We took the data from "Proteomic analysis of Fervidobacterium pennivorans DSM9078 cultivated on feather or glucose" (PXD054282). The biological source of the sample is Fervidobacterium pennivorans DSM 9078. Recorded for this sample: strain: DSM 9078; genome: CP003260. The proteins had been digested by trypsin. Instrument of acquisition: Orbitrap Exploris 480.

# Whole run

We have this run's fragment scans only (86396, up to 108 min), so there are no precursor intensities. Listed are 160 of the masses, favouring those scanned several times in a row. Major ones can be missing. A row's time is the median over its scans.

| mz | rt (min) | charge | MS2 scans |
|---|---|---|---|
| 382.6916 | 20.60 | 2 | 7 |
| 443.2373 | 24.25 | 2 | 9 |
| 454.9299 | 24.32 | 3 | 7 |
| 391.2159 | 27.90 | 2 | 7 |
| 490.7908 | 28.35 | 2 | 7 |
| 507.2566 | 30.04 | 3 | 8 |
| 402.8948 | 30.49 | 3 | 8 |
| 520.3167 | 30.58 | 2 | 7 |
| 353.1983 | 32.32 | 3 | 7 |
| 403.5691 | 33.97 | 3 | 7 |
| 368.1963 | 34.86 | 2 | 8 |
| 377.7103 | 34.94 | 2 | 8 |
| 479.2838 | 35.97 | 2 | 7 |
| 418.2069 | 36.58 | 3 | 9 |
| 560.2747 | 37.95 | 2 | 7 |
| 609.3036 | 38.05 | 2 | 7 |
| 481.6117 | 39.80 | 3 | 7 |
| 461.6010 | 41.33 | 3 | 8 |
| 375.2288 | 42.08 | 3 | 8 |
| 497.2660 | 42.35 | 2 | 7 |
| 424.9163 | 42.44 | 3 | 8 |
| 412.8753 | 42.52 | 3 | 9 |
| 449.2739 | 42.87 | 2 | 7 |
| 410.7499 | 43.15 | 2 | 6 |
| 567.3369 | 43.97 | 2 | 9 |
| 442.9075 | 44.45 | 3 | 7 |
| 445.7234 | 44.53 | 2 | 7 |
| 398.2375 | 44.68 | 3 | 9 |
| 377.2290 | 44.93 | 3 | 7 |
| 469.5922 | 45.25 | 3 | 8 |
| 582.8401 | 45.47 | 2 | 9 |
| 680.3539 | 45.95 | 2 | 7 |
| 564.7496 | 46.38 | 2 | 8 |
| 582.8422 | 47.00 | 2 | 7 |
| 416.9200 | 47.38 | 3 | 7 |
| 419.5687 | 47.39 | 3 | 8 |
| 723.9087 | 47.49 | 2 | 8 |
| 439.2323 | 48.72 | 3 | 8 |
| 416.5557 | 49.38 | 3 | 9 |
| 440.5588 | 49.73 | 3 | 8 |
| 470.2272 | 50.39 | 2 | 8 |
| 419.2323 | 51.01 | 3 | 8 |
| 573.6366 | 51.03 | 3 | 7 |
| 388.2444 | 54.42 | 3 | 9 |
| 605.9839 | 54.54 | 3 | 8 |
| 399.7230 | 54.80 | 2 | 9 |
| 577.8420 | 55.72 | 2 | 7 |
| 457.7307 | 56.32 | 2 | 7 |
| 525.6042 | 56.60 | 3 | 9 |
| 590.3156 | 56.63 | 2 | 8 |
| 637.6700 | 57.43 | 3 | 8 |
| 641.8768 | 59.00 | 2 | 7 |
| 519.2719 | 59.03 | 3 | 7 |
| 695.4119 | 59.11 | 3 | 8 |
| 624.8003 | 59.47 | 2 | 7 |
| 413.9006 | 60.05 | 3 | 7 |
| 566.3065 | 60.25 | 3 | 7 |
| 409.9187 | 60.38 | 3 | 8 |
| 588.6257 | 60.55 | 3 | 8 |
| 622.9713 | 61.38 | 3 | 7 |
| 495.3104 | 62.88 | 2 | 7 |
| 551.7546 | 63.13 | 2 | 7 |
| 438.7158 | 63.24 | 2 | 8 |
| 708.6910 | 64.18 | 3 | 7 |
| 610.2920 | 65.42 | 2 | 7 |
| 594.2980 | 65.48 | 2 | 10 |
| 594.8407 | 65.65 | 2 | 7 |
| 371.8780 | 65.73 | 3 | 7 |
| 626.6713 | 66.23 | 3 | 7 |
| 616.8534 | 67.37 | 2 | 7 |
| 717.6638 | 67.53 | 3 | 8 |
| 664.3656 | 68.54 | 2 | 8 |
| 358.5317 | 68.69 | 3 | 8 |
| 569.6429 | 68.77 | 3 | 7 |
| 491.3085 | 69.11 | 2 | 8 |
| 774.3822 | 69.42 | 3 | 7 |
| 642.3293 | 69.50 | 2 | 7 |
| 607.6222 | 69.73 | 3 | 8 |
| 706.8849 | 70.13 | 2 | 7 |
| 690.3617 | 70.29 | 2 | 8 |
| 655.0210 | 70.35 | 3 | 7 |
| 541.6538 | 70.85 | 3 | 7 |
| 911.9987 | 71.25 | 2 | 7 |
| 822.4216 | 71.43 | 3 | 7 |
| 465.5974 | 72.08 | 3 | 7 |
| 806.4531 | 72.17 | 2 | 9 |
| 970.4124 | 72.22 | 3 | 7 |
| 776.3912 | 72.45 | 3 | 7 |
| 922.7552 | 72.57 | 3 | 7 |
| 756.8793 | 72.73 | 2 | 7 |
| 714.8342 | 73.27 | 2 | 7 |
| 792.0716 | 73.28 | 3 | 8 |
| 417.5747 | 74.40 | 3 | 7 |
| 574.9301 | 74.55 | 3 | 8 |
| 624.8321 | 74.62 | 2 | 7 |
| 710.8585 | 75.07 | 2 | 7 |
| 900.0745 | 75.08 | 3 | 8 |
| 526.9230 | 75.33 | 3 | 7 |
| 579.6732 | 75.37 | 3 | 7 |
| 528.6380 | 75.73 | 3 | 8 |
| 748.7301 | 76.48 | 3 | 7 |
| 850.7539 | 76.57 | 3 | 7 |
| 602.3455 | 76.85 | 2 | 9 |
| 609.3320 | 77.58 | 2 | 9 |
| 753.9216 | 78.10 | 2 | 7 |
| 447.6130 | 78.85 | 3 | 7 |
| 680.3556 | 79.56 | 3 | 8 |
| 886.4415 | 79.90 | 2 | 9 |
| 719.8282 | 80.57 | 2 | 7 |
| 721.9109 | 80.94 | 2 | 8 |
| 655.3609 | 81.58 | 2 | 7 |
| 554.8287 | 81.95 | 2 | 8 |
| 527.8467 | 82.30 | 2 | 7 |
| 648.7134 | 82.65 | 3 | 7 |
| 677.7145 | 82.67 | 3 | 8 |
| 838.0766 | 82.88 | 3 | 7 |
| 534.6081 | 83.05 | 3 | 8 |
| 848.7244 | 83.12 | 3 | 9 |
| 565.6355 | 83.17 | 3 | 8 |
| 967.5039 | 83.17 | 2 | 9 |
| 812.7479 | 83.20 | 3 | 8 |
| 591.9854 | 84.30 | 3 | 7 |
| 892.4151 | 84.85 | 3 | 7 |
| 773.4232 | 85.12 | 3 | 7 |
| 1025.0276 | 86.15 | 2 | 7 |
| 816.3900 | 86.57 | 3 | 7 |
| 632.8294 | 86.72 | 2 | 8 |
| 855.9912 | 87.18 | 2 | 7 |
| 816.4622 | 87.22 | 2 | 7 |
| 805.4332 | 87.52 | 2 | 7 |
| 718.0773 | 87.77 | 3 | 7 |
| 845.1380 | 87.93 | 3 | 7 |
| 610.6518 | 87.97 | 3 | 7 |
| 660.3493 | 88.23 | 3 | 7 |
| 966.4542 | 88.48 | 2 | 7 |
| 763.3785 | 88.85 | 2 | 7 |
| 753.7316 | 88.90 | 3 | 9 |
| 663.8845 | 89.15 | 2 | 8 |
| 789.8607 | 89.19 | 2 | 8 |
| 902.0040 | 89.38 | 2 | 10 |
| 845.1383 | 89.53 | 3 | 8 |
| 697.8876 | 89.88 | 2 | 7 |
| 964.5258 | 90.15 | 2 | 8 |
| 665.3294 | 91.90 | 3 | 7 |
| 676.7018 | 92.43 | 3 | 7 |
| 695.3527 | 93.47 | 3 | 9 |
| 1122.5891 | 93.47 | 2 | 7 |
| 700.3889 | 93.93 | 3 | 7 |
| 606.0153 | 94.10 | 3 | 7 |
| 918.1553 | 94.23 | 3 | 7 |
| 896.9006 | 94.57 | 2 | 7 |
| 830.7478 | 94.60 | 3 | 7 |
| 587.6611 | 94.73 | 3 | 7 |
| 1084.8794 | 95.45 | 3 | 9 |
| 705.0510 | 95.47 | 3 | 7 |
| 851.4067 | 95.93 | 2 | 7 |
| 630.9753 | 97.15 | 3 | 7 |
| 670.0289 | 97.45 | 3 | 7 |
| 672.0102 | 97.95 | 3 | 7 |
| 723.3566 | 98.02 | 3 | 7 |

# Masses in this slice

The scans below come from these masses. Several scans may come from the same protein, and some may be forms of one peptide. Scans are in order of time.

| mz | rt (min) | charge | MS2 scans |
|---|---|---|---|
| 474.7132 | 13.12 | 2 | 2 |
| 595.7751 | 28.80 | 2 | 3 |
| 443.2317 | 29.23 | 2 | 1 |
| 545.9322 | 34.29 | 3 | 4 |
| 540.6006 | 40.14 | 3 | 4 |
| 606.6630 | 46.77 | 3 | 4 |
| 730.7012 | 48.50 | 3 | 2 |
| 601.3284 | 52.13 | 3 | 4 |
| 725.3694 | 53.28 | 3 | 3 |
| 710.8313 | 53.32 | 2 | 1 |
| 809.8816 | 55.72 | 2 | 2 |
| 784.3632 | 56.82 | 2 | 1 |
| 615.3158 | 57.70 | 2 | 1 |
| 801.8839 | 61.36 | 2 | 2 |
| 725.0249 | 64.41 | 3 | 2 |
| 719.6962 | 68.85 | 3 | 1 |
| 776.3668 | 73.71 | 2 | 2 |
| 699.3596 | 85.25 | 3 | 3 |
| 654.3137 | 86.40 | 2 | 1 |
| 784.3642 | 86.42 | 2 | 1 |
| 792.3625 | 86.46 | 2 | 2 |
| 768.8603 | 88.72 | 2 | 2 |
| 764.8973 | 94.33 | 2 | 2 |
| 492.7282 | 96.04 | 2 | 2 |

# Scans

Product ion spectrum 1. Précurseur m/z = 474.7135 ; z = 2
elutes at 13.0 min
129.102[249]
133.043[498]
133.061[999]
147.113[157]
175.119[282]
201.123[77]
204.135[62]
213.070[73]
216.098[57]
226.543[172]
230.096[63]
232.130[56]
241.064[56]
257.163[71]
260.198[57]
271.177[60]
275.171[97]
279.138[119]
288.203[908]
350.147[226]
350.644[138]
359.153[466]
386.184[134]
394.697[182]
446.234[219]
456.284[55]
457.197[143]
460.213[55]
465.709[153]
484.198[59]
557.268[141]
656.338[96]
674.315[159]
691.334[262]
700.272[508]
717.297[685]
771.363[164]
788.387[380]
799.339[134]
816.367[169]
Peak annotations: y1 +N at 133.061, y2 +V at 232.130, y6 at 691.334, y7 +P at 788.387, y7++ at 394.697, b6 at 717.297, b6++ at 359.153, b7 +V at 816.367, y6-NH3 at 674.315, y7-NH3 at 771.363, y7-NH3++ at 386.184, b4-NH3 at 484.198, b6-NH3 at 700.272, b6-H2O++ at 350.147, b6-NH3++ at 350.644, b7-NH3 at 799.339, a1 at 133.043, a2 at 230.096, precursor-H2O++ at 465.709, SRTD internal at 460.213, PSRTD internal at 557.268, PSRTDV internal at 656.338
Best candidate: C[+57.0215]PSRTDVN (high, 95%)
Protein: Maltose-binding periplasmic protein (Ferpe_0984, H9UC51)

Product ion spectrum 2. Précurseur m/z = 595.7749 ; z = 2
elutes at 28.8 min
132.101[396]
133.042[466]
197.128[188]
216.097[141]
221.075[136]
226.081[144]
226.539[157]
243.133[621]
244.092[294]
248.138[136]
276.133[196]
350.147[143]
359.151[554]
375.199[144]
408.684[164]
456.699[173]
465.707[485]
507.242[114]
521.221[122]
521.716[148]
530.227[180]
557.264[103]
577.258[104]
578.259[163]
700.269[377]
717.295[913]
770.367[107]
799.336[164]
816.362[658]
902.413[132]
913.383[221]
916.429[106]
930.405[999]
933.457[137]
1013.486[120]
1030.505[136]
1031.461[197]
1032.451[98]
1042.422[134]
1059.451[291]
Compared with scan 1, the neutral mass is about 242.12 Da heavier. Recurring here: scan 1's b6, b6++ and b7. Shifted by that mass: that scan's y6 to 933.457 (y8 here), y7 to 1030.505 (y9 here).
Peak annotations: y1 +L at 132.101, y8 at 933.457, y9 +P at 1030.505, b6 at 717.295, b6++ at 359.151, b7 +V at 816.362, b7++ at 408.684, b8 +N at 930.405, b8++ at 465.707, b9 +E at 1059.451, b9++ at 530.227, y2-H2O at 243.133, y8-NH3 at 916.429, y9-NH3 at 1013.486, y9-NH3++ at 507.242, b6-NH3 at 700.269, b6-H2O++ at 350.147, b7-NH3 at 799.336, b8-NH3 at 913.383, b8-H2O++ at 456.699, b9-NH3 at 1042.422, b9-H2O++ at 521.221, b9-NH3++ at 521.716, a1 at 133.042, a8 at 902.413, NE-CO internal at 216.097, NE-H2O internal at 226.081, NE internal at 244.092, PSRTD internal at 557.264
Best candidate: C[+57.0215]PSRTDVNEL (very high, 99%)
Protein: Maltose-binding periplasmic protein (Ferpe_0984, H9UC51)

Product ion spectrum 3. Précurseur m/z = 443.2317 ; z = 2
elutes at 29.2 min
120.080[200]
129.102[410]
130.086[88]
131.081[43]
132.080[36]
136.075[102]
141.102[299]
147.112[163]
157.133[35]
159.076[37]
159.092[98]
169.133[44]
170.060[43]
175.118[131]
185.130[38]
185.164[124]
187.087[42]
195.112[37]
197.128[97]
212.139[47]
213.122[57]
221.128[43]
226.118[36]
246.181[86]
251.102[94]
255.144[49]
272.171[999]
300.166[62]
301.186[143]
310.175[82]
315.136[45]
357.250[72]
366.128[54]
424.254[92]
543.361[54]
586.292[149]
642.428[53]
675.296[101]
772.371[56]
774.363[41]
Peak annotations: y1 +R at 175.118, y2 +P at 272.171, y5 +QAD at 586.292, y6 +W at 772.371, b2 +IW at 300.166, y2-NH3 at 255.144, imm(W) at 159.092
Best candidate: IWQADPR (high, 95%)
Protein: Maltose-binding periplasmic protein (Ferpe_0984, H9UC51)

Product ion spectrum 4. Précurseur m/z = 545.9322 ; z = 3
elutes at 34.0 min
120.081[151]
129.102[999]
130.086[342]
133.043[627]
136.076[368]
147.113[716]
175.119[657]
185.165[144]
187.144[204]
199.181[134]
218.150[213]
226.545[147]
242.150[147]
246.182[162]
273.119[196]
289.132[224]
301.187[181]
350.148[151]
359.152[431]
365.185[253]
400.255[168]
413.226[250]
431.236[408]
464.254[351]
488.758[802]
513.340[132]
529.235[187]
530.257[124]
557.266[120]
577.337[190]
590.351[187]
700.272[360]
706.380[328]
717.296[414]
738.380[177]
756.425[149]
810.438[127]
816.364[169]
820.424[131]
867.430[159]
Relative to scan 2, this peptide measures about 445.24 Da heavier. Shared peaks include that scan's b6, b6++ and b7. Moved by the same mass: scan 2's y1 to 577.337 (y5 here).
Peak annotations: y1 +K at 147.113, y2 +A at 218.150, y3 +M[+15.9949] at 365.185, y4 +V at 464.254, y5 +L at 577.337, y6 +E at 706.380, y7 +N at 820.424, y13++ at 738.380, b6 at 717.296, b6++ at 359.152, b7 +V at 816.364, y1-H2O at 129.102, y1-NH3 at 130.086, y3-CH4SO at 301.187, y4-CH4SO at 400.255, y5-CH4SO at 513.340, y7-CH4SO at 756.425, b6-NH3 at 700.272, b6-H2O++ at 350.148, a1 at 133.043, PSRTD internal at 557.266
Best candidate: C[+57.0215]PSRTDVNELVM[+15.9949]AK (very high, 99%)
Protein: Maltose-binding periplasmic protein (Ferpe_0984, H9UC51)

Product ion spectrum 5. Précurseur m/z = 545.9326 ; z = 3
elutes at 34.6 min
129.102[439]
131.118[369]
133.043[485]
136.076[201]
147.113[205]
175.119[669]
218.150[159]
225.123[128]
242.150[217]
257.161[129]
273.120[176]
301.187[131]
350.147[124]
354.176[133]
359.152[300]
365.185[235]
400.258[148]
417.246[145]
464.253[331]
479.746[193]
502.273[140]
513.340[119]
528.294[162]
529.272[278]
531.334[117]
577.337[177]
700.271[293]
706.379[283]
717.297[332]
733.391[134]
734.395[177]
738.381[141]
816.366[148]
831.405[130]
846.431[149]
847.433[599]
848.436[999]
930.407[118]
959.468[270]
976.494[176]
Same precursor as scan 4. Recurring here: scan 4's b7, y1, y2, y3, y4, y5, y6 and y13++.
Peak annotations: y1 +K at 147.113, y2 +A at 218.150, y3 +M[+15.9949] at 365.185, y4 +V at 464.253, y5 +L at 577.337, y6 +E at 706.379, y13++ at 738.381, b6 at 717.297, b6++ at 359.152, b7 +V at 816.366, b8 +N at 930.407, y1-H2O at 129.102, y3-CH4SO at 301.187, y4-CH4SO at 400.258, y5-CH4SO at 513.340, b6-NH3 at 700.271, b6-H2O++ at 350.147, a1 at 133.043
Best candidate: C[+57.0215]PSRTDVNELVM[+15.9949]AK (very high, 99%)
Protein: Maltose-binding periplasmic protein (Ferpe_0984, H9UC51)

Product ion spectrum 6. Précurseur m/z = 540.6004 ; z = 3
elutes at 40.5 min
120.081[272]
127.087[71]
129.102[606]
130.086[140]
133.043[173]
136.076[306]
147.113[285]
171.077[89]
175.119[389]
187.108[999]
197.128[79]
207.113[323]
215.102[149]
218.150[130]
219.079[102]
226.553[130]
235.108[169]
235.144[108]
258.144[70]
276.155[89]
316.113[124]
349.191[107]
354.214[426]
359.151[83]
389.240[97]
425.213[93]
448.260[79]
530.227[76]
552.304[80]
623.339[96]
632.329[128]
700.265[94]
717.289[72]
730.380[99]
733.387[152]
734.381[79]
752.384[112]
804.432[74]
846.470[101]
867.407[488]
Compared with scan 4, the neutral mass is about 16.00 Da lighter. Shared peaks include that scan's b6, b6++, y1 and y2. Moved by the same mass, divided by the ion's charge: scan 4's y3 to 349.191, y4 to 448.260, y7 to 804.432, y13++ to 730.380.
Peak annotations: y1 +K at 147.113, y2 +A at 218.150, y3 +M at 349.191, y4 +V at 448.260, y7 +NEL at 804.432, y13++ at 730.380, b6 at 717.289, b6++ at 359.151, b9++ +VNE at 530.227, y1-H2O at 129.102, y1-NH3 at 130.086, b6-NH3 at 700.265, a1 at 133.043
Best candidate: C[+57.0215]PSRTDVNELVMAK (very high, 99%)
Protein: Maltose-binding periplasmic protein (Ferpe_0984, H9UC51)
Likely co-fragmented peptide: DVDEAYLEK (2+), giving b2 at 215.102, y2 at 276.155, y3 at 389.240, y4 at 552.304, y5 at 623.339, y6 at 752.384, y7 at 867.407

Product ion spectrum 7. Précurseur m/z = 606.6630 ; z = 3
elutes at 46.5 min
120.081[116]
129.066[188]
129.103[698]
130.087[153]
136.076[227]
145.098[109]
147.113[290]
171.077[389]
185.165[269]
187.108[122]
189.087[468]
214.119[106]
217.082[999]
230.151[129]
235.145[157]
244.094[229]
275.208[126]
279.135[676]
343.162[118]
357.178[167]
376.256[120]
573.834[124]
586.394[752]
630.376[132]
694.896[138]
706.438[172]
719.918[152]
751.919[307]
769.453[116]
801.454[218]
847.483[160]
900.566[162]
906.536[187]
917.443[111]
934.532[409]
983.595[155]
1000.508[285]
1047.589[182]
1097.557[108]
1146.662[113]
Peak annotations: y1 +K at 147.113, y2 +K at 275.208, y3 +T at 376.256, y5 +PL at 586.394, y9 at 1047.589, y10 +V at 1146.662, y10++ at 573.834, y11++ +L at 630.376, y12++ +E at 694.896, y13++ +N at 751.919, y14++ +V at 801.454, b2 +TD at 217.082, y1-H2O at 129.103, y1-NH3 at 130.087, y9-CH4SO at 983.595, y13-CH4SO++ at 719.918, y14-CH4SO++ at 769.453, a2 at 189.087, VN internal at 214.119, TK internal at 230.151, NE internal at 244.094, VNE internal at 343.162, NEL internal at 357.178
Best candidate: TDVNELVM[+15.9949]AKDPLTKK (very high, 99%)
Protein: Maltose-binding periplasmic protein (Ferpe_0984, H9UC51)

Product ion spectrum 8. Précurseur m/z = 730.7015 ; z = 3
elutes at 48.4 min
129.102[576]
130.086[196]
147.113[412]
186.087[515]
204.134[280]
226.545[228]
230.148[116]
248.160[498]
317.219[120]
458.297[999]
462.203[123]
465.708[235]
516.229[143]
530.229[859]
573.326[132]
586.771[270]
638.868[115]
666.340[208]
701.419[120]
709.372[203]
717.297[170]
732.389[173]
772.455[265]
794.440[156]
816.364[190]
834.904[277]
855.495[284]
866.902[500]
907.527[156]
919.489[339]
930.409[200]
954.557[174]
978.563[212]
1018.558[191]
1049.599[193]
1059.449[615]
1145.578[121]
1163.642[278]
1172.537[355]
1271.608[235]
Against scan 5, this peptide measures about 554.31 Da heavier. Recurring here: scan 5's b6, b7, b8 and y1. Moved by the same mass: scan 5's y2 to 772.455 (y7 here), y3 to 919.489 (y8 here), y4 to 1018.558 (y9 here).
Peak annotations: y1 +K at 147.113, y2 +T at 248.160, y4 +PL at 458.297, y5 +D at 573.326, y6 +K at 701.419, y7 +A at 772.455, y8 +M[+15.9949] at 919.489, y9 +V at 1018.558, b6 at 717.297, b7 +V at 816.364, b8 +N at 930.409, b8++ at 465.708, b9 +E at 1059.449, b9++ at 530.229, b10 +L at 1172.537, b10++ at 586.771, b11 +V at 1271.608, b15++ at 866.902, y1-H2O at 129.102, y1-NH3 at 130.086, y2-H2O at 230.148, y8-CH4SO at 855.495, y9-CH4SO at 954.557, precursor-CH4SO+++ at 709.372, M[+15.9949]AKD internal at 462.203
Best candidate: C[+57.0215]PSRTDVNELVM[+15.9949]AKDPLTK (very high, 99%)
Protein: Maltose-binding periplasmic protein (Ferpe_0984, H9UC51)

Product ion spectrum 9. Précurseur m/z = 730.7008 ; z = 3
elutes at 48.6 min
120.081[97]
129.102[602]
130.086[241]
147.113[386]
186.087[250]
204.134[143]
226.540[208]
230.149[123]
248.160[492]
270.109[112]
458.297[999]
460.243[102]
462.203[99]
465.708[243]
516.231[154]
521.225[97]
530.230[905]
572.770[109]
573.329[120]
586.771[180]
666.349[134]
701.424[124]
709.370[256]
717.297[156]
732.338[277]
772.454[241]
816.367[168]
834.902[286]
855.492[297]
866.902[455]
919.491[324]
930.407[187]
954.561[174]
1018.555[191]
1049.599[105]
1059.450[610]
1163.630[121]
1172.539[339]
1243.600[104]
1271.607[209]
The same precursor as scan 8 and at about the same time. Shared peaks include scan 8's y1, y2, y4, y5, y6, y7, y8 and y9.
Peak annotations: y1 +K at 147.113, y2 +T at 248.160, y4 +PL at 458.297, y5 +D at 573.329, y6 +K at 701.424, y7 +A at 772.454, y8 +M[+15.9949] at 919.491, y9 +V at 1018.555, b6 at 717.297, b7 +V at 816.367, b8 +N at 930.407, b8++ at 465.708, b9 +E at 1059.450, b9++ at 530.230, b10 +L at 1172.539, b10++ at 586.771, b11 +V at 1271.607, b15++ at 866.902, y1-H2O at 129.102, y1-NH3 at 130.086, y2-H2O at 230.149, y8-CH4SO at 855.492, y9-CH4SO at 954.561, b9-H2O++ at 521.225, a11 at 1243.600, precursor-CH4SO+++ at 709.370, M[+15.9949]AKD internal at 462.203
Best candidate: C[+57.0215]PSRTDVNELVM[+15.9949]AKDPLTK (very high, 99%)
Protein: Maltose-binding periplasmic protein (Ferpe_0984, H9UC51)

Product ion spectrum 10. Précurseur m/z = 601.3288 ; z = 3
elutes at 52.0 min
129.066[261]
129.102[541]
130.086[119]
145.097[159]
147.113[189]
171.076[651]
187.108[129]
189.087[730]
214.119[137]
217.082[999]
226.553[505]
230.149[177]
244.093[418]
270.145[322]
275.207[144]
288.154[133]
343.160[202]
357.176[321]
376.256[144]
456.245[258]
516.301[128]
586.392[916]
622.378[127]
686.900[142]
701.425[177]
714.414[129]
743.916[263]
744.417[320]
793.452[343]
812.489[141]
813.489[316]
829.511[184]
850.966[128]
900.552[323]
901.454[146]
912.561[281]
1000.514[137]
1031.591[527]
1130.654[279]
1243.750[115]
Compared with scan 7, the neutral mass is about 16.00 Da lighter. The peaks in common include scan 7's b2, y1, y2, y3 and y5. Moved by the same mass, divided by the ion's charge: that scan's y9 to 1031.591, y10 to 1130.654, y11++ to 622.378, y12++ to 686.900, y13++ to 743.916.
Peak annotations: y1 +K at 147.113, y2 +K at 275.207, y3 +T at 376.256, y5 +PL at 586.392, y6 +D at 701.425, y7 +K at 829.511, y8 +A at 900.552, y9 +M at 1031.591, y9++ at 516.301, y10 +V at 1130.654, y11 +L at 1243.750, y11++ at 622.378, y12++ +E at 686.900, y13++ +N at 743.916, y14++ +V at 793.452, y15++ +D at 850.966, b2 +TD at 217.082, y1-H2O at 129.102, y1-NH3 at 130.086, y7-NH3 at 812.489, a2 at 189.087, a3 at 288.154, VN internal at 214.119, TK internal at 230.149, NE internal at 244.093, VNE internal at 343.160, NEL internal at 357.176, VNEL internal at 456.245, y13++ M+1 at 744.417
Best candidate: TDVNELVMAKDPLTKK (very high, 99%)
Protein: Maltose-binding periplasmic protein (Ferpe_0984, H9UC51)

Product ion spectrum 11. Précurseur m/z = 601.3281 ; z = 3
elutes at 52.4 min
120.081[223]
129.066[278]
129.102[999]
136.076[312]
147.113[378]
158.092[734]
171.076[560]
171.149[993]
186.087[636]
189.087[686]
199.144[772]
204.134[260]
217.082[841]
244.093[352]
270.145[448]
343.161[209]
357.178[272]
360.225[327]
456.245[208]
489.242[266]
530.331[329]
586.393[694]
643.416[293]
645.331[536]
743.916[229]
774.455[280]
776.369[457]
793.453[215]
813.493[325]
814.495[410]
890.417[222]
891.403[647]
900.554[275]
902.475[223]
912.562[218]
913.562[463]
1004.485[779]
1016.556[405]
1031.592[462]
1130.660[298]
The same precursor as scan 10 and at about the same time. The peaks in common include scan 10's b2, y1, y5, y8, y9, y10, y13++ and y14++.
Peak annotations: y1 +K at 147.113, y5 at 586.393, y8 +AKD at 900.554, y9 +M at 1031.592, y10 +V at 1130.660, y13++ +NEL at 743.916, y14++ +V at 793.453, b2 +TD at 217.082, y1-H2O at 129.102, a2 at 189.087, VNE internal at 343.161, NEL internal at 357.178, VNEL internal at 456.245
Best candidate: TDVNELVMAKDPLTKK (high, 90%)
Protein: Maltose-binding periplasmic protein (Ferpe_0984, H9UC51)
Likely co-fragmented peptide: NAGNAMLGIGVGK (2+), giving b2 at 186.087, y2 at 204.134, y4 at 360.225, y6 at 530.331, y7 at 643.416, y8 at 774.455, y11 at 1016.556

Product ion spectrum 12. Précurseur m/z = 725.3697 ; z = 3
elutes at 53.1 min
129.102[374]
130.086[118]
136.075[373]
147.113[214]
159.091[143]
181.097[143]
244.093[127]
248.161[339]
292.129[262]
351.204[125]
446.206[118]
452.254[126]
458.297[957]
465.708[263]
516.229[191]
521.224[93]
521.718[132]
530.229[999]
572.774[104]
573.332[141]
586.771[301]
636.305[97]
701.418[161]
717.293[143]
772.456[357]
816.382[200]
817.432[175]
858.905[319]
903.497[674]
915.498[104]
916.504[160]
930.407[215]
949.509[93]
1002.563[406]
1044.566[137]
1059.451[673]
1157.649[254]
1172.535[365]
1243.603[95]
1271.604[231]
Relative to scan 9, this peptide measures about 15.99 Da lighter. Recurring here: that scan's b10, b10++, b11, y1, y2, y4, y6 and y7. Moved by the same mass, divided by the ion's charge: that scan's b15++ to 858.905, y8 to 903.497, y9 to 1002.563.
Peak annotations: y1 +K at 147.113, y2 +T at 248.161, y4 +PL at 458.297, y6 +KD at 701.418, y7 +A at 772.456, y8 +M at 903.497, y8++ at 452.254, y9 +V at 1002.563, y16++ at 915.498, b6 at 717.293, b8 +VN at 930.407, b8++ at 465.708, b9 +E at 1059.451, b9++ at 530.229, b10 +L at 1172.535, b10++ at 586.771, b11 +V at 1271.604, b11++ at 636.305, b15++ at 858.905, y1-H2O at 129.102, y1-NH3 at 130.086, b9-H2O++ at 521.224, b9-NH3++ at 521.718, a11 at 1243.603, NE internal at 244.093, MAKD internal at 446.206
Best candidate: C[+57.0215]PSRTDVNELVMAKDPLTK (very high, 99%)
Protein: Maltose-binding periplasmic protein (Ferpe_0984, H9UC51)

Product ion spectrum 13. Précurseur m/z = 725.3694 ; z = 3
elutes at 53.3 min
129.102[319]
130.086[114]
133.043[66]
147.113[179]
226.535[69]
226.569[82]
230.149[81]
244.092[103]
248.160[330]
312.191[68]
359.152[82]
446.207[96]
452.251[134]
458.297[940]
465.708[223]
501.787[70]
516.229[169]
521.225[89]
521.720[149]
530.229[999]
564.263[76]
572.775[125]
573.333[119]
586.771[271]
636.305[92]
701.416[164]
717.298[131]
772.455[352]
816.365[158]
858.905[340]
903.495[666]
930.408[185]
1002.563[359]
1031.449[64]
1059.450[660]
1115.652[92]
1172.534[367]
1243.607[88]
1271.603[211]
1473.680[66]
The same precursor as scan 12 and at about the same time. Shared peaks include scan 12's y1, y2, y4, y6, y7, y8, y8++ and y9.
Peak annotations: y1 +K at 147.113, y2 +T at 248.160, y4 +PL at 458.297, y6 +KD at 701.416, y7 +A at 772.455, y8 +M at 903.495, y8++ at 452.251, y9 +V at 1002.563, y9++ at 501.787, y10 +L at 1115.652, b6 at 717.298, b6++ at 359.152, b7 +V at 816.365, b8 +N at 930.408, b8++ at 465.708, b9 +E at 1059.450, b9++ at 530.229, b10 +L at 1172.534, b10++ at 586.771, b11 +V at 1271.603, b11++ at 636.305, b13 +MA at 1473.680, b15++ +KD at 858.905, y1-H2O at 129.102, y1-NH3 at 130.086, y2-H2O at 230.149, b9-H2O++ at 521.225, b9-NH3++ at 521.720, a1 at 133.043, a9 at 1031.449, a11 at 1243.607, NE internal at 244.092, PLT internal at 312.191, MAKD internal at 446.207
Best candidate: C[+57.0215]PSRTDVNELVMAKDPLTK (very high, 99%)
Protein: Maltose-binding periplasmic protein (Ferpe_0984, H9UC51)

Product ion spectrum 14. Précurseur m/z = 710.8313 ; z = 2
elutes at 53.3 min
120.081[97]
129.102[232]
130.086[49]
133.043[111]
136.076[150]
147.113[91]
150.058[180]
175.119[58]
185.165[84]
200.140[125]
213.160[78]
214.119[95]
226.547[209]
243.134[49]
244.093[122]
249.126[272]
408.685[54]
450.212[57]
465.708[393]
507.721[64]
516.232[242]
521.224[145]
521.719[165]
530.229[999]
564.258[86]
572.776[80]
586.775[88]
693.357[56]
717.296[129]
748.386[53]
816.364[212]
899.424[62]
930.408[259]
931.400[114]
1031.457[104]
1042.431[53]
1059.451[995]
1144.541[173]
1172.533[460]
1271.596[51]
Compared with scan 6, this peptide measures about 199.13 Da lighter. Shared peaks include scan 6's b6 and b9++. Shifted by that mass: scan 6's y3 to 150.058 (y1 here), y4 to 249.126 (y2 here).
Peak annotations: y1 +M at 150.058, y2 +V at 249.126, b6 at 717.296, b7 +V at 816.364, b7++ at 408.685, b8 +N at 930.408, b8++ at 465.708, b9 +E at 1059.451, b9++ at 530.229, b10 +L at 1172.533, b10++ at 586.775, b11 +V at 1271.596, b9-NH3 at 1042.431, b9-H2O++ at 521.224, b9-NH3++ at 521.719, a1 at 133.043, a9 at 1031.457, a10 at 1144.541, LV-CO internal at 185.165, LV internal at 213.160, VN internal at 214.119, EL internal at 243.134, NE internal at 244.093
Best candidate: C[+57.0215]PSRTDVNELVM (very high, 99%)
Protein: Maltose-binding periplasmic protein (Ferpe_0984, H9UC51)

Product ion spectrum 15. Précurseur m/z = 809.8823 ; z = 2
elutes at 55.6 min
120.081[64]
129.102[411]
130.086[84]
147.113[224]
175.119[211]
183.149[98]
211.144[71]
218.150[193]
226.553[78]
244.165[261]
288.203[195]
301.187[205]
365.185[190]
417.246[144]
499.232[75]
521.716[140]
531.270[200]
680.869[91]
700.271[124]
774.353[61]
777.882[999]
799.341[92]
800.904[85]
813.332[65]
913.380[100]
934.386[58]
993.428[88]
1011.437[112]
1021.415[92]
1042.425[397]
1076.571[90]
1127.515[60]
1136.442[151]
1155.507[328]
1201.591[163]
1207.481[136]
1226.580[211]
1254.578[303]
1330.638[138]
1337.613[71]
Relative to scan 4, this peptide measures about 17.02 Da lighter. The peaks in common include scan 4's y1, y2 and y3. Shifted by that mass: scan 4's b6 to 700.271, b7 to 799.341.
Peak annotations: y1 +K at 147.113, y2 +A at 218.150, y3 +M[+15.9949] at 365.185, b6 at 700.271, b7 +V at 799.341, b8 +N at 913.380, b9 +E at 1042.425, b9++ at 521.716, b10 +L at 1155.507, b11 +V at 1254.578, y1-H2O at 129.102, y1-NH3 at 130.086, y3-CH4SO at 301.187, b12-CH4SO at 1337.613, a10 at 1127.515, a11 at 1226.580, precursor-CH4SO++ at 777.882
Best candidate: C[+39.9949]PSRTDVNELVM[+15.9949]AK (moderate, 70%)
Protein: Maltose-binding periplasmic protein (Ferpe_0984, H9UC51), if the peptide is right

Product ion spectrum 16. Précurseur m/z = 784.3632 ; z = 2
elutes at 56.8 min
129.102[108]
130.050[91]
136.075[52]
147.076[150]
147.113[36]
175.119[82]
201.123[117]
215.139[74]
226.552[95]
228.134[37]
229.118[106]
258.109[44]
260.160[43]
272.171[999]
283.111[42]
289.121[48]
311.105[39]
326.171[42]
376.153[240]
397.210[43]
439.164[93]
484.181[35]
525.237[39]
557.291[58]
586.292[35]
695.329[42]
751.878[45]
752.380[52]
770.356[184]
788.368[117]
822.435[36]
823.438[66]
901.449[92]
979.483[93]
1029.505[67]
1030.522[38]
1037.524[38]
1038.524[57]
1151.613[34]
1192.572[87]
Relative to scan 3, the neutral mass is about 682.26 Da heavier. The peaks in common include scan 3's y1, y2 and y5.
Peak annotations: y1 +R at 175.119, y2 +P at 272.171, y5 +QAD at 586.292, y6 +W[+15.9949] at 788.368, y7 +I at 901.449, y8 +Q at 1029.505, y9 +Y at 1192.572, b2 +DI at 229.118, b3 +M[+15.9949] at 376.153, y6-H2O at 770.356, a2 at 201.123, M[+15.9949]Y-CO internal at 283.111, M[+15.9949]Y internal at 311.105, M[+15.9949]YQ internal at 439.164, imm(Y) at 136.075
Best candidate: DIM[+15.9949]YQIW[+15.9949]QADPR (high, 90%)
Protein: Maltose-binding periplasmic protein (Ferpe_0984, H9UC51)

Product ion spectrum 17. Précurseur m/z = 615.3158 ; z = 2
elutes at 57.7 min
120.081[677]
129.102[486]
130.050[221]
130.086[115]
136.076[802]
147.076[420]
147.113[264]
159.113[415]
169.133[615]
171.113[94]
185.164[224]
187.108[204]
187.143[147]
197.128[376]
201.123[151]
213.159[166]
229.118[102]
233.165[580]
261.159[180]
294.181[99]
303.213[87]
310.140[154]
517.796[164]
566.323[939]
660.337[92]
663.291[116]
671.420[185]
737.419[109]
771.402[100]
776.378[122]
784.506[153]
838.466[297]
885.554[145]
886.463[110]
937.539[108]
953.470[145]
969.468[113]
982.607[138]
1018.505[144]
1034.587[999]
Peak annotations: y1 +Q at 147.076, y2 +Y at 310.140, y8 at 969.468, b2 +FI at 261.159, y1-NH3 at 130.050, a2 at 233.165, imm(F) at 120.081, imm(Y) at 136.076
Best candidate: FIATKDIMYQ (very low, 30%)
Protein: Maltose-binding periplasmic protein (Ferpe_0984, H9UC51), if the peptide is right

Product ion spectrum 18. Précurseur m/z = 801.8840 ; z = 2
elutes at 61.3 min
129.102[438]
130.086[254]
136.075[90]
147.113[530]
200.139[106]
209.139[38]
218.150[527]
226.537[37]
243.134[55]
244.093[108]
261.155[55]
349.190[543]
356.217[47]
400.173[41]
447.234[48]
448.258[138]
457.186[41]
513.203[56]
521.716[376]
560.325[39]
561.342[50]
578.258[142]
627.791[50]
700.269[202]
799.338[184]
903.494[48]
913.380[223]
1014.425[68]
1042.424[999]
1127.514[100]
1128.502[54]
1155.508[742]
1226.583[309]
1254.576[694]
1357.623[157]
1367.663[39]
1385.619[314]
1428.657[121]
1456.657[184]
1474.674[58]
Compared with scan 6, the neutral mass is about 17.03 Da lighter. Shared peaks include scan 6's y1, y2, y3 and y4. Moved by the same mass, divided by the ion's charge: that scan's b6 to 700.269, b9++ to 521.716.
Peak annotations: y1 +K at 147.113, y2 +A at 218.150, y3 +M at 349.190, y4 +V at 448.258, y5 +L at 561.342, y8 +VNE at 903.494, b6 at 700.269, b7 +V at 799.338, b7++ at 400.173, b8 +N at 913.380, b9 +E at 1042.424, b9++ at 521.716, b10 +L at 1155.508, b10++ at 578.258, b11 +V at 1254.576, b11++ at 627.791, b12 +M at 1385.619, b13 +A at 1456.657, y1-H2O at 129.102, y1-NH3 at 130.086, y2-H2O at 200.139, b9-NH3++ at 513.203, a9 at 1014.425, a10 at 1127.514, a11 at 1226.583, a12 at 1357.623, a13 at 1428.657, EL internal at 243.134, NE internal at 244.093
Best candidate: C[+39.9949]PSRTDVNELVMAK (moderate, 70%)
Protein: Maltose-binding periplasmic protein (Ferpe_0984, H9UC51), if the peptide is right

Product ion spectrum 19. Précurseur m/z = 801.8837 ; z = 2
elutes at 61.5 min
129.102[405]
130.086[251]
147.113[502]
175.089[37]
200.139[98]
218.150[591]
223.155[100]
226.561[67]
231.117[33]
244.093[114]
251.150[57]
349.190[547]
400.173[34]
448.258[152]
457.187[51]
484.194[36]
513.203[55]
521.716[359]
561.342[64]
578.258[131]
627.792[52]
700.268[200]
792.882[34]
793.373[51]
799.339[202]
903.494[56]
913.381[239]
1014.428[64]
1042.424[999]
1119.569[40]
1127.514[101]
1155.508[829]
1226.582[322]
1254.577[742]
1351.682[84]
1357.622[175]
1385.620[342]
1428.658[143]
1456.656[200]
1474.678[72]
Relative to scan 6, the neutral mass is about 17.03 Da lighter. Shared peaks include that scan's y1, y2, y3 and y4. Moved by the same mass, divided by the ion's charge: scan 6's b6 to 700.268, b9++ to 521.716.
Peak annotations: y1 +K at 147.113, y2 +A at 218.150, y3 +M at 349.190, y4 +V at 448.258, y5 +L at 561.342, y8 +VNE at 903.494, y10 +TD at 1119.569, b4 at 484.194, b6 +TD at 700.268, b7 +V at 799.339, b7++ at 400.173, b8 +N at 913.381, b9 +E at 1042.424, b9++ at 521.716, b10 +L at 1155.508, b10++ at 578.258, b11 +V at 1254.577, b11++ at 627.792, b12 +M at 1385.620, b13 +A at 1456.656, y1-H2O at 129.102, y1-NH3 at 130.086, y2-H2O at 200.139, b9-NH3++ at 513.203, a9 at 1014.428, a10 at 1127.514, a11 at 1226.582, a12 at 1357.622, a13 at 1428.658, precursor-H2O++ at 792.882, precursor-NH3++ at 793.373, VM internal at 231.117, NE internal at 244.093
Best candidate: C[+39.9949]PSRTDVNELVMAK (moderate, 70%)
Protein: Maltose-binding periplasmic protein (Ferpe_0984, H9UC51), if the peptide is right

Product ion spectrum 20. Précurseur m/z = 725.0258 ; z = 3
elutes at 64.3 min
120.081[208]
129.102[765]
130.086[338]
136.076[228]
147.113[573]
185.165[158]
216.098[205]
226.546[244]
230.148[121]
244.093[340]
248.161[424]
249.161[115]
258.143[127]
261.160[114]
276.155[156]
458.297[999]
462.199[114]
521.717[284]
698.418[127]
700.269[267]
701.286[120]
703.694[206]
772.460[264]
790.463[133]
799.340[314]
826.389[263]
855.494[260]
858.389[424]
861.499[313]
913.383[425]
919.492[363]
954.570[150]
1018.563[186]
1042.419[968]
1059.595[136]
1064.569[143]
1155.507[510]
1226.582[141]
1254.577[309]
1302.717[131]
Compared with scan 9, this peptide measures about 17.02 Da lighter. Recurring here: scan 9's y1, y2, y4, y7, y8 and y9. Shifted by that mass, divided by the ion's charge: scan 9's b6 to 700.269, b7 to 799.340, b8 to 913.383, b9 to 1042.419, b9++ to 521.717.
Peak annotations: y1 +K at 147.113, y2 +T at 248.161, y4 +PL at 458.297, y7 +AKD at 772.460, y8 +M[+15.9949] at 919.492, y9 +V at 1018.563, b6 at 700.269, b7 +V at 799.340, b8 +N at 913.383, b9 +E at 1042.419, b9++ at 521.717, b10 +L at 1155.507, b11 +V at 1254.577, b15++ at 858.389, y1-H2O at 129.102, y1-NH3 at 130.086, y2-H2O at 230.148, y8-CH4SO at 855.494, a11 at 1226.582, precursor-CH4SO+++ at 703.694, NE-CO internal at 216.098, NE internal at 244.093, M[+15.9949]AKD internal at 462.199
Best candidate: C[+39.9949]PSRTDVNELVM[+15.9949]AKDPLTK (moderate, 70%)
Protein: Maltose-binding periplasmic protein (Ferpe_0984, H9UC51), if the peptide is right

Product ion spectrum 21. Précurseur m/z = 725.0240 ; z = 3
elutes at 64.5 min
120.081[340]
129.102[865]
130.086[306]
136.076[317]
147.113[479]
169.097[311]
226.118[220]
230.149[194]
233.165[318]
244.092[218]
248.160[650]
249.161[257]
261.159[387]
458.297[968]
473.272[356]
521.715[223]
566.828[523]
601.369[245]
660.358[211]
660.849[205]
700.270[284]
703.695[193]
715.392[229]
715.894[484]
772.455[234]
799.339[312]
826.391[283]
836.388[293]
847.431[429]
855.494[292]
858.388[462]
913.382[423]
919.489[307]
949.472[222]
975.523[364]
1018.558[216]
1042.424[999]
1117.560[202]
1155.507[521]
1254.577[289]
Relative to scan 9, the neutral mass is about 17.03 Da lighter. The peaks in common include scan 9's y1, y2, y4, y7, y8 and y9. Moved by the same mass, divided by the ion's charge: that scan's b6 to 700.270, b7 to 799.339, b8 to 913.382, b9 to 1042.424, b9++ to 521.715.
Peak annotations: y1 +K at 147.113, y2 +T at 248.160, y4 +PL at 458.297, y7 +AKD at 772.455, y8 +M[+15.9949] at 919.489, y9 +V at 1018.558, b6 at 700.270, b7 +V at 799.339, b8 +N at 913.382, b9 +E at 1042.424, b9++ at 521.715, b10 +L at 1155.507, b11 +V at 1254.577, b15++ at 858.388, y1-H2O at 129.102, y1-NH3 at 130.086, y2-H2O at 230.149, y8-CH4SO at 855.494, precursor-CH4SO+++ at 703.695, NE internal at 244.092
Best candidate: C[+39.9949]PSRTDVNELVM[+15.9949]AKDPLTK (moderate, 70%)
Protein: Maltose-binding periplasmic protein (Ferpe_0984, H9UC51), if the peptide is right

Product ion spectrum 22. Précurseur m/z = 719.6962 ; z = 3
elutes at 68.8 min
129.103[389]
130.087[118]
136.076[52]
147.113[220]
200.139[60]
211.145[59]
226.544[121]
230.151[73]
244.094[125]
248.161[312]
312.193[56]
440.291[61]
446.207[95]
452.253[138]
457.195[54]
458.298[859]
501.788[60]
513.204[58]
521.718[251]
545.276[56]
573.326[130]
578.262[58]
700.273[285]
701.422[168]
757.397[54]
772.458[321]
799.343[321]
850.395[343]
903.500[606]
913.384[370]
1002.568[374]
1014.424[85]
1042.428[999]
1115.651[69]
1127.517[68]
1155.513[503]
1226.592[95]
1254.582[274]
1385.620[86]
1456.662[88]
Relative to scan 13, the neutral mass is about 17.02 Da lighter. The peaks in common include scan 13's y4, y6, y7, y8, y8++, y9, y9++ and y10. Moved by the same mass, divided by the ion's charge: that scan's b6 to 700.273, b7 to 799.343, b8 to 913.384, b8++ to 457.195, b9 to 1042.428.
Peak annotations: y1 +K at 147.113, y2 +T at 248.161, y4 +PL at 458.298, y5 +D at 573.326, y6 +K at 701.422, y7 +A at 772.458, y8 +M at 903.500, y8++ at 452.253, y9 +V at 1002.568, y9++ at 501.788, y10 +L at 1115.651, b6 at 700.273, b7 +V at 799.343, b8 +N at 913.384, b8++ at 457.195, b9 +E at 1042.428, b9++ at 521.718, b10 +L at 1155.513, b10++ at 578.262, b11 +V at 1254.582, b12 +M at 1385.620, b13 +A at 1456.662, b15++ +KD at 850.395, y1-H2O at 129.103, y1-NH3 at 130.087, y2-H2O at 230.151, y4-H2O at 440.291, b9-NH3++ at 513.204, a10 at 1127.517, a11 at 1226.592, AK internal at 200.139, PL internal at 211.145, NE internal at 244.094, PLT internal at 312.193, MAKD internal at 446.207
Best candidate: C[+39.9949]PSRTDVNELVMAKDPLTK (moderate, 70%)
Protein: Maltose-binding periplasmic protein (Ferpe_0984, H9UC51), if the peptide is right

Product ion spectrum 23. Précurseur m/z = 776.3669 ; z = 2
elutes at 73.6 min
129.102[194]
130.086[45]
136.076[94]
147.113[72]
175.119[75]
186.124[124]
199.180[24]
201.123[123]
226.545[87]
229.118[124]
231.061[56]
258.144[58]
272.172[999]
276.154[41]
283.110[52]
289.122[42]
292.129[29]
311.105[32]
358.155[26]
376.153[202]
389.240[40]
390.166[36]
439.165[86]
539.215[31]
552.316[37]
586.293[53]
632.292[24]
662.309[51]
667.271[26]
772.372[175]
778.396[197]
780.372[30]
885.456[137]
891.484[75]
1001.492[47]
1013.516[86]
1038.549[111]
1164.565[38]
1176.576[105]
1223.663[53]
Relative to scan 16, this peptide measures about 15.99 Da lighter. Shared peaks include scan 16's b2, b3, y1, y2 and y5. Moved by the same mass: scan 16's y6 to 772.372, y7 to 885.456, y8 to 1013.516, y9 to 1176.576.
Peak annotations: y1 +R at 175.119, y2 +P at 272.172, y5 +QAD at 586.293, y6 +W at 772.372, y7 +I at 885.456, y8 +Q at 1013.516, y9 +Y at 1176.576, y10++ +M[+15.9949] at 662.309, b2 +DI at 229.118, b3 +M[+15.9949] at 376.153, b4 +Y at 539.215, b5 +Q at 667.271, a2 at 201.123, M[+15.9949]Y-CO internal at 283.110, YQ internal at 292.129, M[+15.9949]Y internal at 311.105, M[+15.9949]YQ internal at 439.165, imm(Y) at 136.076
Best candidate: DIM[+15.9949]YQIWQADPR (very high, 99%)
Protein: Maltose-binding periplasmic protein (Ferpe_0984, H9UC51)

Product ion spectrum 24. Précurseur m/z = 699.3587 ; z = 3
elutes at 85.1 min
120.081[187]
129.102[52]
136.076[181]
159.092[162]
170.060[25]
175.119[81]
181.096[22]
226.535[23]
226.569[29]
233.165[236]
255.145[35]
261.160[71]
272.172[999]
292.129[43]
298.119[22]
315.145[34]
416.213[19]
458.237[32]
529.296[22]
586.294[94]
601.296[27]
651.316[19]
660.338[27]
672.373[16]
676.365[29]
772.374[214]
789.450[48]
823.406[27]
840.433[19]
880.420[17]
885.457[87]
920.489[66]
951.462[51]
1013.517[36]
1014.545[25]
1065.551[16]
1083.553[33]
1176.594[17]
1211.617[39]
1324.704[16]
Relative to scan 3, this peptide measures about 1210.61 Da heavier. The peaks in common include that scan's y1, y2, y5 and y6.
Peak annotations: y1 +R at 175.119, y2 +P at 272.172, y4 +AD at 458.237, y5 +Q at 586.294, y6 +W at 772.374, y7 +I at 885.457, y8 +Q at 1013.517, b2 +FI at 261.160, b6 at 676.365, b7 +I at 789.450, b8 +M at 920.489, b9 +Y at 1083.553, b10 +Q at 1211.617, b11 +I at 1324.704, y2-NH3 at 255.145, y13-H2O++ at 823.406, b9-H2O at 1065.551, a2 at 233.165, YQ internal at 292.129, WQ internal at 315.145, ATKD internal at 416.213, imm(F) at 120.081, imm(Y) at 136.076, imm(W) at 159.092
Best candidate: FIATKDIMYQIWQADPR (very high, 99%)
Protein: Maltose-binding periplasmic protein (Ferpe_0984, H9UC51)

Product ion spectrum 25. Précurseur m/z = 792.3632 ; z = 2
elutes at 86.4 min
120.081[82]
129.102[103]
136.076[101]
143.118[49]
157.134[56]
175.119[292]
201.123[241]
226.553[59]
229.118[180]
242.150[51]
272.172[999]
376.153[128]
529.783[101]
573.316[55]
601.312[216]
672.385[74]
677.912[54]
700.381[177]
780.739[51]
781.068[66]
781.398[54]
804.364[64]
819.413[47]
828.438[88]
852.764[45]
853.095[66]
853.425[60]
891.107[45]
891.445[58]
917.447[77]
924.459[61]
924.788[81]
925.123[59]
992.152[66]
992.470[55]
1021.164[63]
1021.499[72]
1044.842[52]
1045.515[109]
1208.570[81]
Against scan 16, this peptide measures about 16.00 Da heavier. Shared peaks include that scan's b2, b3, y1 and y2. Shifted by that mass: scan 16's y6 to 804.364, y7 to 917.447, y8 to 1045.515, y9 to 1208.570.
Peak annotations: y1 +R at 175.119, y2 +P at 272.172, y6 at 804.364, y7 +I at 917.447, y8 +Q at 1045.515, y9 +Y at 1208.570, b2 +DI at 229.118, b3 +M[+15.9949] at 376.153, a2 at 201.123, QI internal at 242.150, imm(Y) at 136.076
Best candidate: DIM[+15.9949]YQIW[+31.9898]QADPR (high, 85%)
Protein: Maltose-binding periplasmic protein (Ferpe_0984, H9UC51)

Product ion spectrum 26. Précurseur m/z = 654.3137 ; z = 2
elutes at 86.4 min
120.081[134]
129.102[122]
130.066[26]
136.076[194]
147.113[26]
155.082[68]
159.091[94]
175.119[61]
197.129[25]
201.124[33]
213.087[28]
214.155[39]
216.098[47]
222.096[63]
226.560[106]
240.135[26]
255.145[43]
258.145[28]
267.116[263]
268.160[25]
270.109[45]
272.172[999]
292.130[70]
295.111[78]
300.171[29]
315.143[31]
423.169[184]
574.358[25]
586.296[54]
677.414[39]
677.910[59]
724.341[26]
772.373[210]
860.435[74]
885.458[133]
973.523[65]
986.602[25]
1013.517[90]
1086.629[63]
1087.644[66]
Against scan 3, this peptide measures about 422.16 Da heavier. The peaks in common include scan 3's y1, y2, y5 and y6.
Peak annotations: y1 +R at 175.119, y2 +P at 272.172, y5 +QAD at 586.296, y6 +W at 772.373, y7 +I at 885.458, y8 +Q at 1013.517, b2 +MY at 295.111, b3 +Q at 423.169, y2-NH3 at 255.145, a2 at 267.116, DP internal at 213.087, YQ internal at 292.130, IW internal at 300.171, WQ internal at 315.143, imm(Y) at 136.076, imm(W) at 159.091
Best candidate: MYQIWQADPR (very high, 99%)
Protein: Maltose-binding periplasmic protein (Ferpe_0984, H9UC51)

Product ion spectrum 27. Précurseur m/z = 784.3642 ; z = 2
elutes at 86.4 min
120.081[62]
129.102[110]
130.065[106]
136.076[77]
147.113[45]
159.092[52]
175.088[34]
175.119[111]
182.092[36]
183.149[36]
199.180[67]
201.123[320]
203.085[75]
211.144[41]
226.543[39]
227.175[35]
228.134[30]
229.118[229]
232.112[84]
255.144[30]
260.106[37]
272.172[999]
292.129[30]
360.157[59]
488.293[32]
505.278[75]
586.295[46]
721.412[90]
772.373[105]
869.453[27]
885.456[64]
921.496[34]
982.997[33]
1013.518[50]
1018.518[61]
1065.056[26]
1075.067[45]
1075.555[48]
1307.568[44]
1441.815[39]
Peak annotations: no assignments
Best candidate: unidentified

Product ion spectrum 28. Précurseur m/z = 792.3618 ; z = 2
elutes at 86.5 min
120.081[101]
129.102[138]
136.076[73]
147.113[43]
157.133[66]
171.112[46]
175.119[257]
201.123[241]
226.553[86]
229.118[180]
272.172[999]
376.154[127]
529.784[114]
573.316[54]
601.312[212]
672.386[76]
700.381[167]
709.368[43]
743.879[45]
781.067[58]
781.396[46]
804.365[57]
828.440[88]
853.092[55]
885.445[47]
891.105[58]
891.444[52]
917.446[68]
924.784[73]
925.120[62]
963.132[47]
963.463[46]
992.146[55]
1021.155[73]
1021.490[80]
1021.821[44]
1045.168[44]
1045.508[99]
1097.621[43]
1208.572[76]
Same precursor as scan 25 and at about the same time. The peaks in common include that scan's b2, b3, y1, y2, y6, y7, y8 and y9.
Peak annotations: y1 +R at 175.119, y2 +P at 272.172, y6 at 804.365, y7 +I at 917.446, y8 +Q at 1045.508, y9 +Y at 1208.572, b2 +DI at 229.118, b3 +M[+15.9949] at 376.154, a2 at 201.123, imm(Y) at 136.076
Best candidate: DIM[+15.9949]YQIW[+31.9898]QADPR (high, 85%)
Protein: Maltose-binding periplasmic protein (Ferpe_0984, H9UC51)

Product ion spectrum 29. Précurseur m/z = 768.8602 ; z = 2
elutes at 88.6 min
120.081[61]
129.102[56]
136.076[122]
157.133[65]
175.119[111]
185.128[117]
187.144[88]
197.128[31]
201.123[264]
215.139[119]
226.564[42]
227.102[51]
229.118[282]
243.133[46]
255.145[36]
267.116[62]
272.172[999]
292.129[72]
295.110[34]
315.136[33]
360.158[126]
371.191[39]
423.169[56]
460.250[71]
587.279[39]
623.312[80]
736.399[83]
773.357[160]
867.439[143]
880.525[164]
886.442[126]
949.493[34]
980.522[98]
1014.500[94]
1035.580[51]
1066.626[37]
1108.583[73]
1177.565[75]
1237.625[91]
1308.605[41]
Against scan 23, the neutral mass is about 15.01 Da lighter. Recurring here: that scan's b2, y1 and y2.
Peak annotations: y1 +R at 175.119, y2 +P at 272.172, y5 +Q[+0.9840]AD at 587.279, y6 +W at 773.357, y7 +I at 886.442, y8 +Q at 1014.500, y9 +Y at 1177.565, y10 +M at 1308.605, b2 +DI at 229.118, b3 +M at 360.158, y2-NH3 at 255.145, a2 at 201.123, MY-CO internal at 267.116, YQ internal at 292.129, MY internal at 295.110, MYQ internal at 423.169, imm(Y) at 136.076
Best candidate: DIMYQIWQ[+0.9840]ADPR (high, 95%)
Protein: Maltose-binding periplasmic protein (Ferpe_0984, H9UC51)

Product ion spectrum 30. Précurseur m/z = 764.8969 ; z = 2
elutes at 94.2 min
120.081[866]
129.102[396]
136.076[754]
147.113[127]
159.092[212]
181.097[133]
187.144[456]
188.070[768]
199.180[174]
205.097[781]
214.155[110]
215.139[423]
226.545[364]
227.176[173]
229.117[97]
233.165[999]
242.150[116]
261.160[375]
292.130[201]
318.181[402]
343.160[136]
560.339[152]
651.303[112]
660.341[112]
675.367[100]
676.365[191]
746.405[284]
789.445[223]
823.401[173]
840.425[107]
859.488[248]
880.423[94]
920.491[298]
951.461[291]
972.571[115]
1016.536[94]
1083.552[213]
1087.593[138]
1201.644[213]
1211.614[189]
Compared with scan 24, this peptide measures about 567.28 Da lighter. The peaks in common include that scan's b2, b6, b7, b8, b9 and b10. Moved by the same mass: scan 24's y6 to 205.097 (y1 here), y7 to 318.181 (y2 here).
Peak annotations: y1 +W at 205.097, y2 +I at 318.181, b2 +FI at 261.160, b6 at 676.365, b7 +I at 789.445, b8 +M at 920.491, b9 +Y at 1083.552, b10 +Q at 1211.614, a2 at 233.165, QI-CO internal at 214.155, DI internal at 229.117, QI internal at 242.150, YQ internal at 292.130, imm(F) at 120.081, imm(Y) at 136.076, imm(W) at 159.092
Best candidate: FIATKDIMYQIW (very high, 99%)
Protein: Maltose-binding periplasmic protein (Ferpe_0984, H9UC51)

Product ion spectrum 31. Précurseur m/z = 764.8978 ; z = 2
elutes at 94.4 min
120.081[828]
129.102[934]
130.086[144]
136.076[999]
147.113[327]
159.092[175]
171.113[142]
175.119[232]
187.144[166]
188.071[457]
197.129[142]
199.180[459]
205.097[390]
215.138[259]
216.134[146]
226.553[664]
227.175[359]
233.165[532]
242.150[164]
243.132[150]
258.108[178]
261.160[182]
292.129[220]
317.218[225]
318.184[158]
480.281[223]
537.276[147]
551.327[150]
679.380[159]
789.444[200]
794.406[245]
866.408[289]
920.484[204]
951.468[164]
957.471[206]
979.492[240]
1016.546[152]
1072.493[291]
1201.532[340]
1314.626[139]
Same precursor as scan 30 and at about the same time. Shared peaks include that scan's b2, b7, b8, y1 and y2.
Peak annotations: y1 +W at 205.097, y2 +I at 318.184, b2 +FI at 261.160, b7 at 789.444, b8 +M at 920.484, a2 at 233.165, imm(F) at 120.081, imm(Y) at 136.076, imm(W) at 159.092
Best candidate: FIATKDIMYQIW (moderate, 80%)
Protein: Maltose-binding periplasmic protein (Ferpe_0984, H9UC51), if the peptide is right

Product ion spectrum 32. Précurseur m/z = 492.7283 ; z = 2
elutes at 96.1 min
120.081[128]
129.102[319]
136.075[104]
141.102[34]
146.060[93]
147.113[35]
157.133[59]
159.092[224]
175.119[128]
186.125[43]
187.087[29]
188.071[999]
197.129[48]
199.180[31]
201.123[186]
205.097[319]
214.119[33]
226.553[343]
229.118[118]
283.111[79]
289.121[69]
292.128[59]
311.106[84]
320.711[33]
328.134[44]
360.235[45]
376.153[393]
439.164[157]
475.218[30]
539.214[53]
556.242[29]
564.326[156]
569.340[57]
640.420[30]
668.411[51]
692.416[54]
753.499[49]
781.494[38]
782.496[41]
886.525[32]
Relative to scan 23, the neutral mass is about 567.28 Da lighter. Shared peaks include that scan's b2, b3 and b4. Moved by the same mass: that scan's y6 to 205.097 (y1 here).
Peak annotations: y1 +W at 205.097, b2 +DI at 229.118, b3 +M[+15.9949] at 376.153, b4 +Y at 539.214, y1-H2O at 187.087, b4-CH4SO at 475.218, a2 at 201.123, M[+15.9949]YQ internal at 439.164, imm(Y) at 136.075, imm(W) at 159.092
Best candidate: DIM[+15.9949]YQIW (high, 95%)
Protein: Maltose-binding periplasmic protein (Ferpe_0984, H9UC51)

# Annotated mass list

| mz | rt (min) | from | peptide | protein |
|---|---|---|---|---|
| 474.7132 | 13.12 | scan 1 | C[+57.0215]PSRTDVN | Maltose-binding periplasmic protein (H9UC51) |
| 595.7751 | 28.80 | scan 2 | C[+57.0215]PSRTDVNEL | Maltose-binding periplasmic protein (H9UC51) |
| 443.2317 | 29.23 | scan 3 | IWQADPR | Maltose-binding periplasmic protein (H9UC51) |
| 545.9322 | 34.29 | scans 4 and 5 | C[+57.0215]PSRTDVNELVM[+15.9949]AK | Maltose-binding periplasmic protein (H9UC51) |
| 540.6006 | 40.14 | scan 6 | C[+57.0215]PSRTDVNELVMAK | Maltose-binding periplasmic protein (H9UC51) |
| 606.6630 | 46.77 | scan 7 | TDVNELVM[+15.9949]AKDPLTKK | Maltose-binding periplasmic protein (H9UC51) |
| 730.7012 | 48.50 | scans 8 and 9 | C[+57.0215]PSRTDVNELVM[+15.9949]AKDPLTK | Maltose-binding periplasmic protein (H9UC51) |
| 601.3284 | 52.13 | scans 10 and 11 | TDVNELVMAKDPLTKK | Maltose-binding periplasmic protein (H9UC51) |
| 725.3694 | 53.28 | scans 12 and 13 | C[+57.0215]PSRTDVNELVMAKDPLTK | Maltose-binding periplasmic protein (H9UC51) |
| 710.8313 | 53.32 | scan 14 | C[+57.0215]PSRTDVNELVM | Maltose-binding periplasmic protein (H9UC51) |
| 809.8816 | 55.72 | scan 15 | C[+39.9949]PSRTDVNELVM[+15.9949]AK (uncertain) | Maltose-binding periplasmic protein (H9UC51), if the peptide is right |
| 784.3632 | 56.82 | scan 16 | DIM[+15.9949]YQIW[+15.9949]QADPR | Maltose-binding periplasmic protein (H9UC51) |
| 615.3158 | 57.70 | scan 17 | FIATKDIMYQ (only a guess) | Maltose-binding periplasmic protein (H9UC51), if the peptide is right |
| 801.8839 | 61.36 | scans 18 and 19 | C[+39.9949]PSRTDVNELVMAK (uncertain) | Maltose-binding periplasmic protein (H9UC51), if the peptide is right |
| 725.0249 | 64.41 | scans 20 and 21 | C[+39.9949]PSRTDVNELVM[+15.9949]AKDPLTK (uncertain) | Maltose-binding periplasmic protein (H9UC51), if the peptide is right |
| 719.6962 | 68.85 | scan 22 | C[+39.9949]PSRTDVNELVMAKDPLTK (uncertain) | Maltose-binding periplasmic protein (H9UC51), if the peptide is right |
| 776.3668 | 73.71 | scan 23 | DIM[+15.9949]YQIWQADPR | Maltose-binding periplasmic protein (H9UC51) |
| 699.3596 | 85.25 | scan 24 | FIATKDIMYQIWQADPR | Maltose-binding periplasmic protein (H9UC51) |
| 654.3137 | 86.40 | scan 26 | MYQIWQADPR | Maltose-binding periplasmic protein (H9UC51) |
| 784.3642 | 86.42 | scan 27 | unassigned | - |
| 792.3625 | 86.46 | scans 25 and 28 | DIM[+15.9949]YQIW[+31.9898]QADPR | Maltose-binding periplasmic protein (H9UC51) |
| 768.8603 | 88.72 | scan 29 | DIMYQIWQ[+0.9840]ADPR | Maltose-binding periplasmic protein (H9UC51) |
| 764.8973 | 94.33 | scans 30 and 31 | FIATKDIMYQIW | Maltose-binding periplasmic protein (H9UC51) |
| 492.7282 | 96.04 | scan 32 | DIM[+15.9949]YQIW | Maltose-binding periplasmic protein (H9UC51) |

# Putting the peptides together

- Scans 1, 2, 3, 4, 5, 6, 7, 8, 9, 10, 11, 12, 13, 14, 16, 23, 24, 25, 26, 28, 29, 30 and 32: 12 peptides of Maltose-binding periplasmic protein (Ferpe_0984, H9UC51). These scans cover residues 304-340 of its 395 residues. Scans 15, 17, 18, 19, 20, 21, 22 and 31 may belong here too.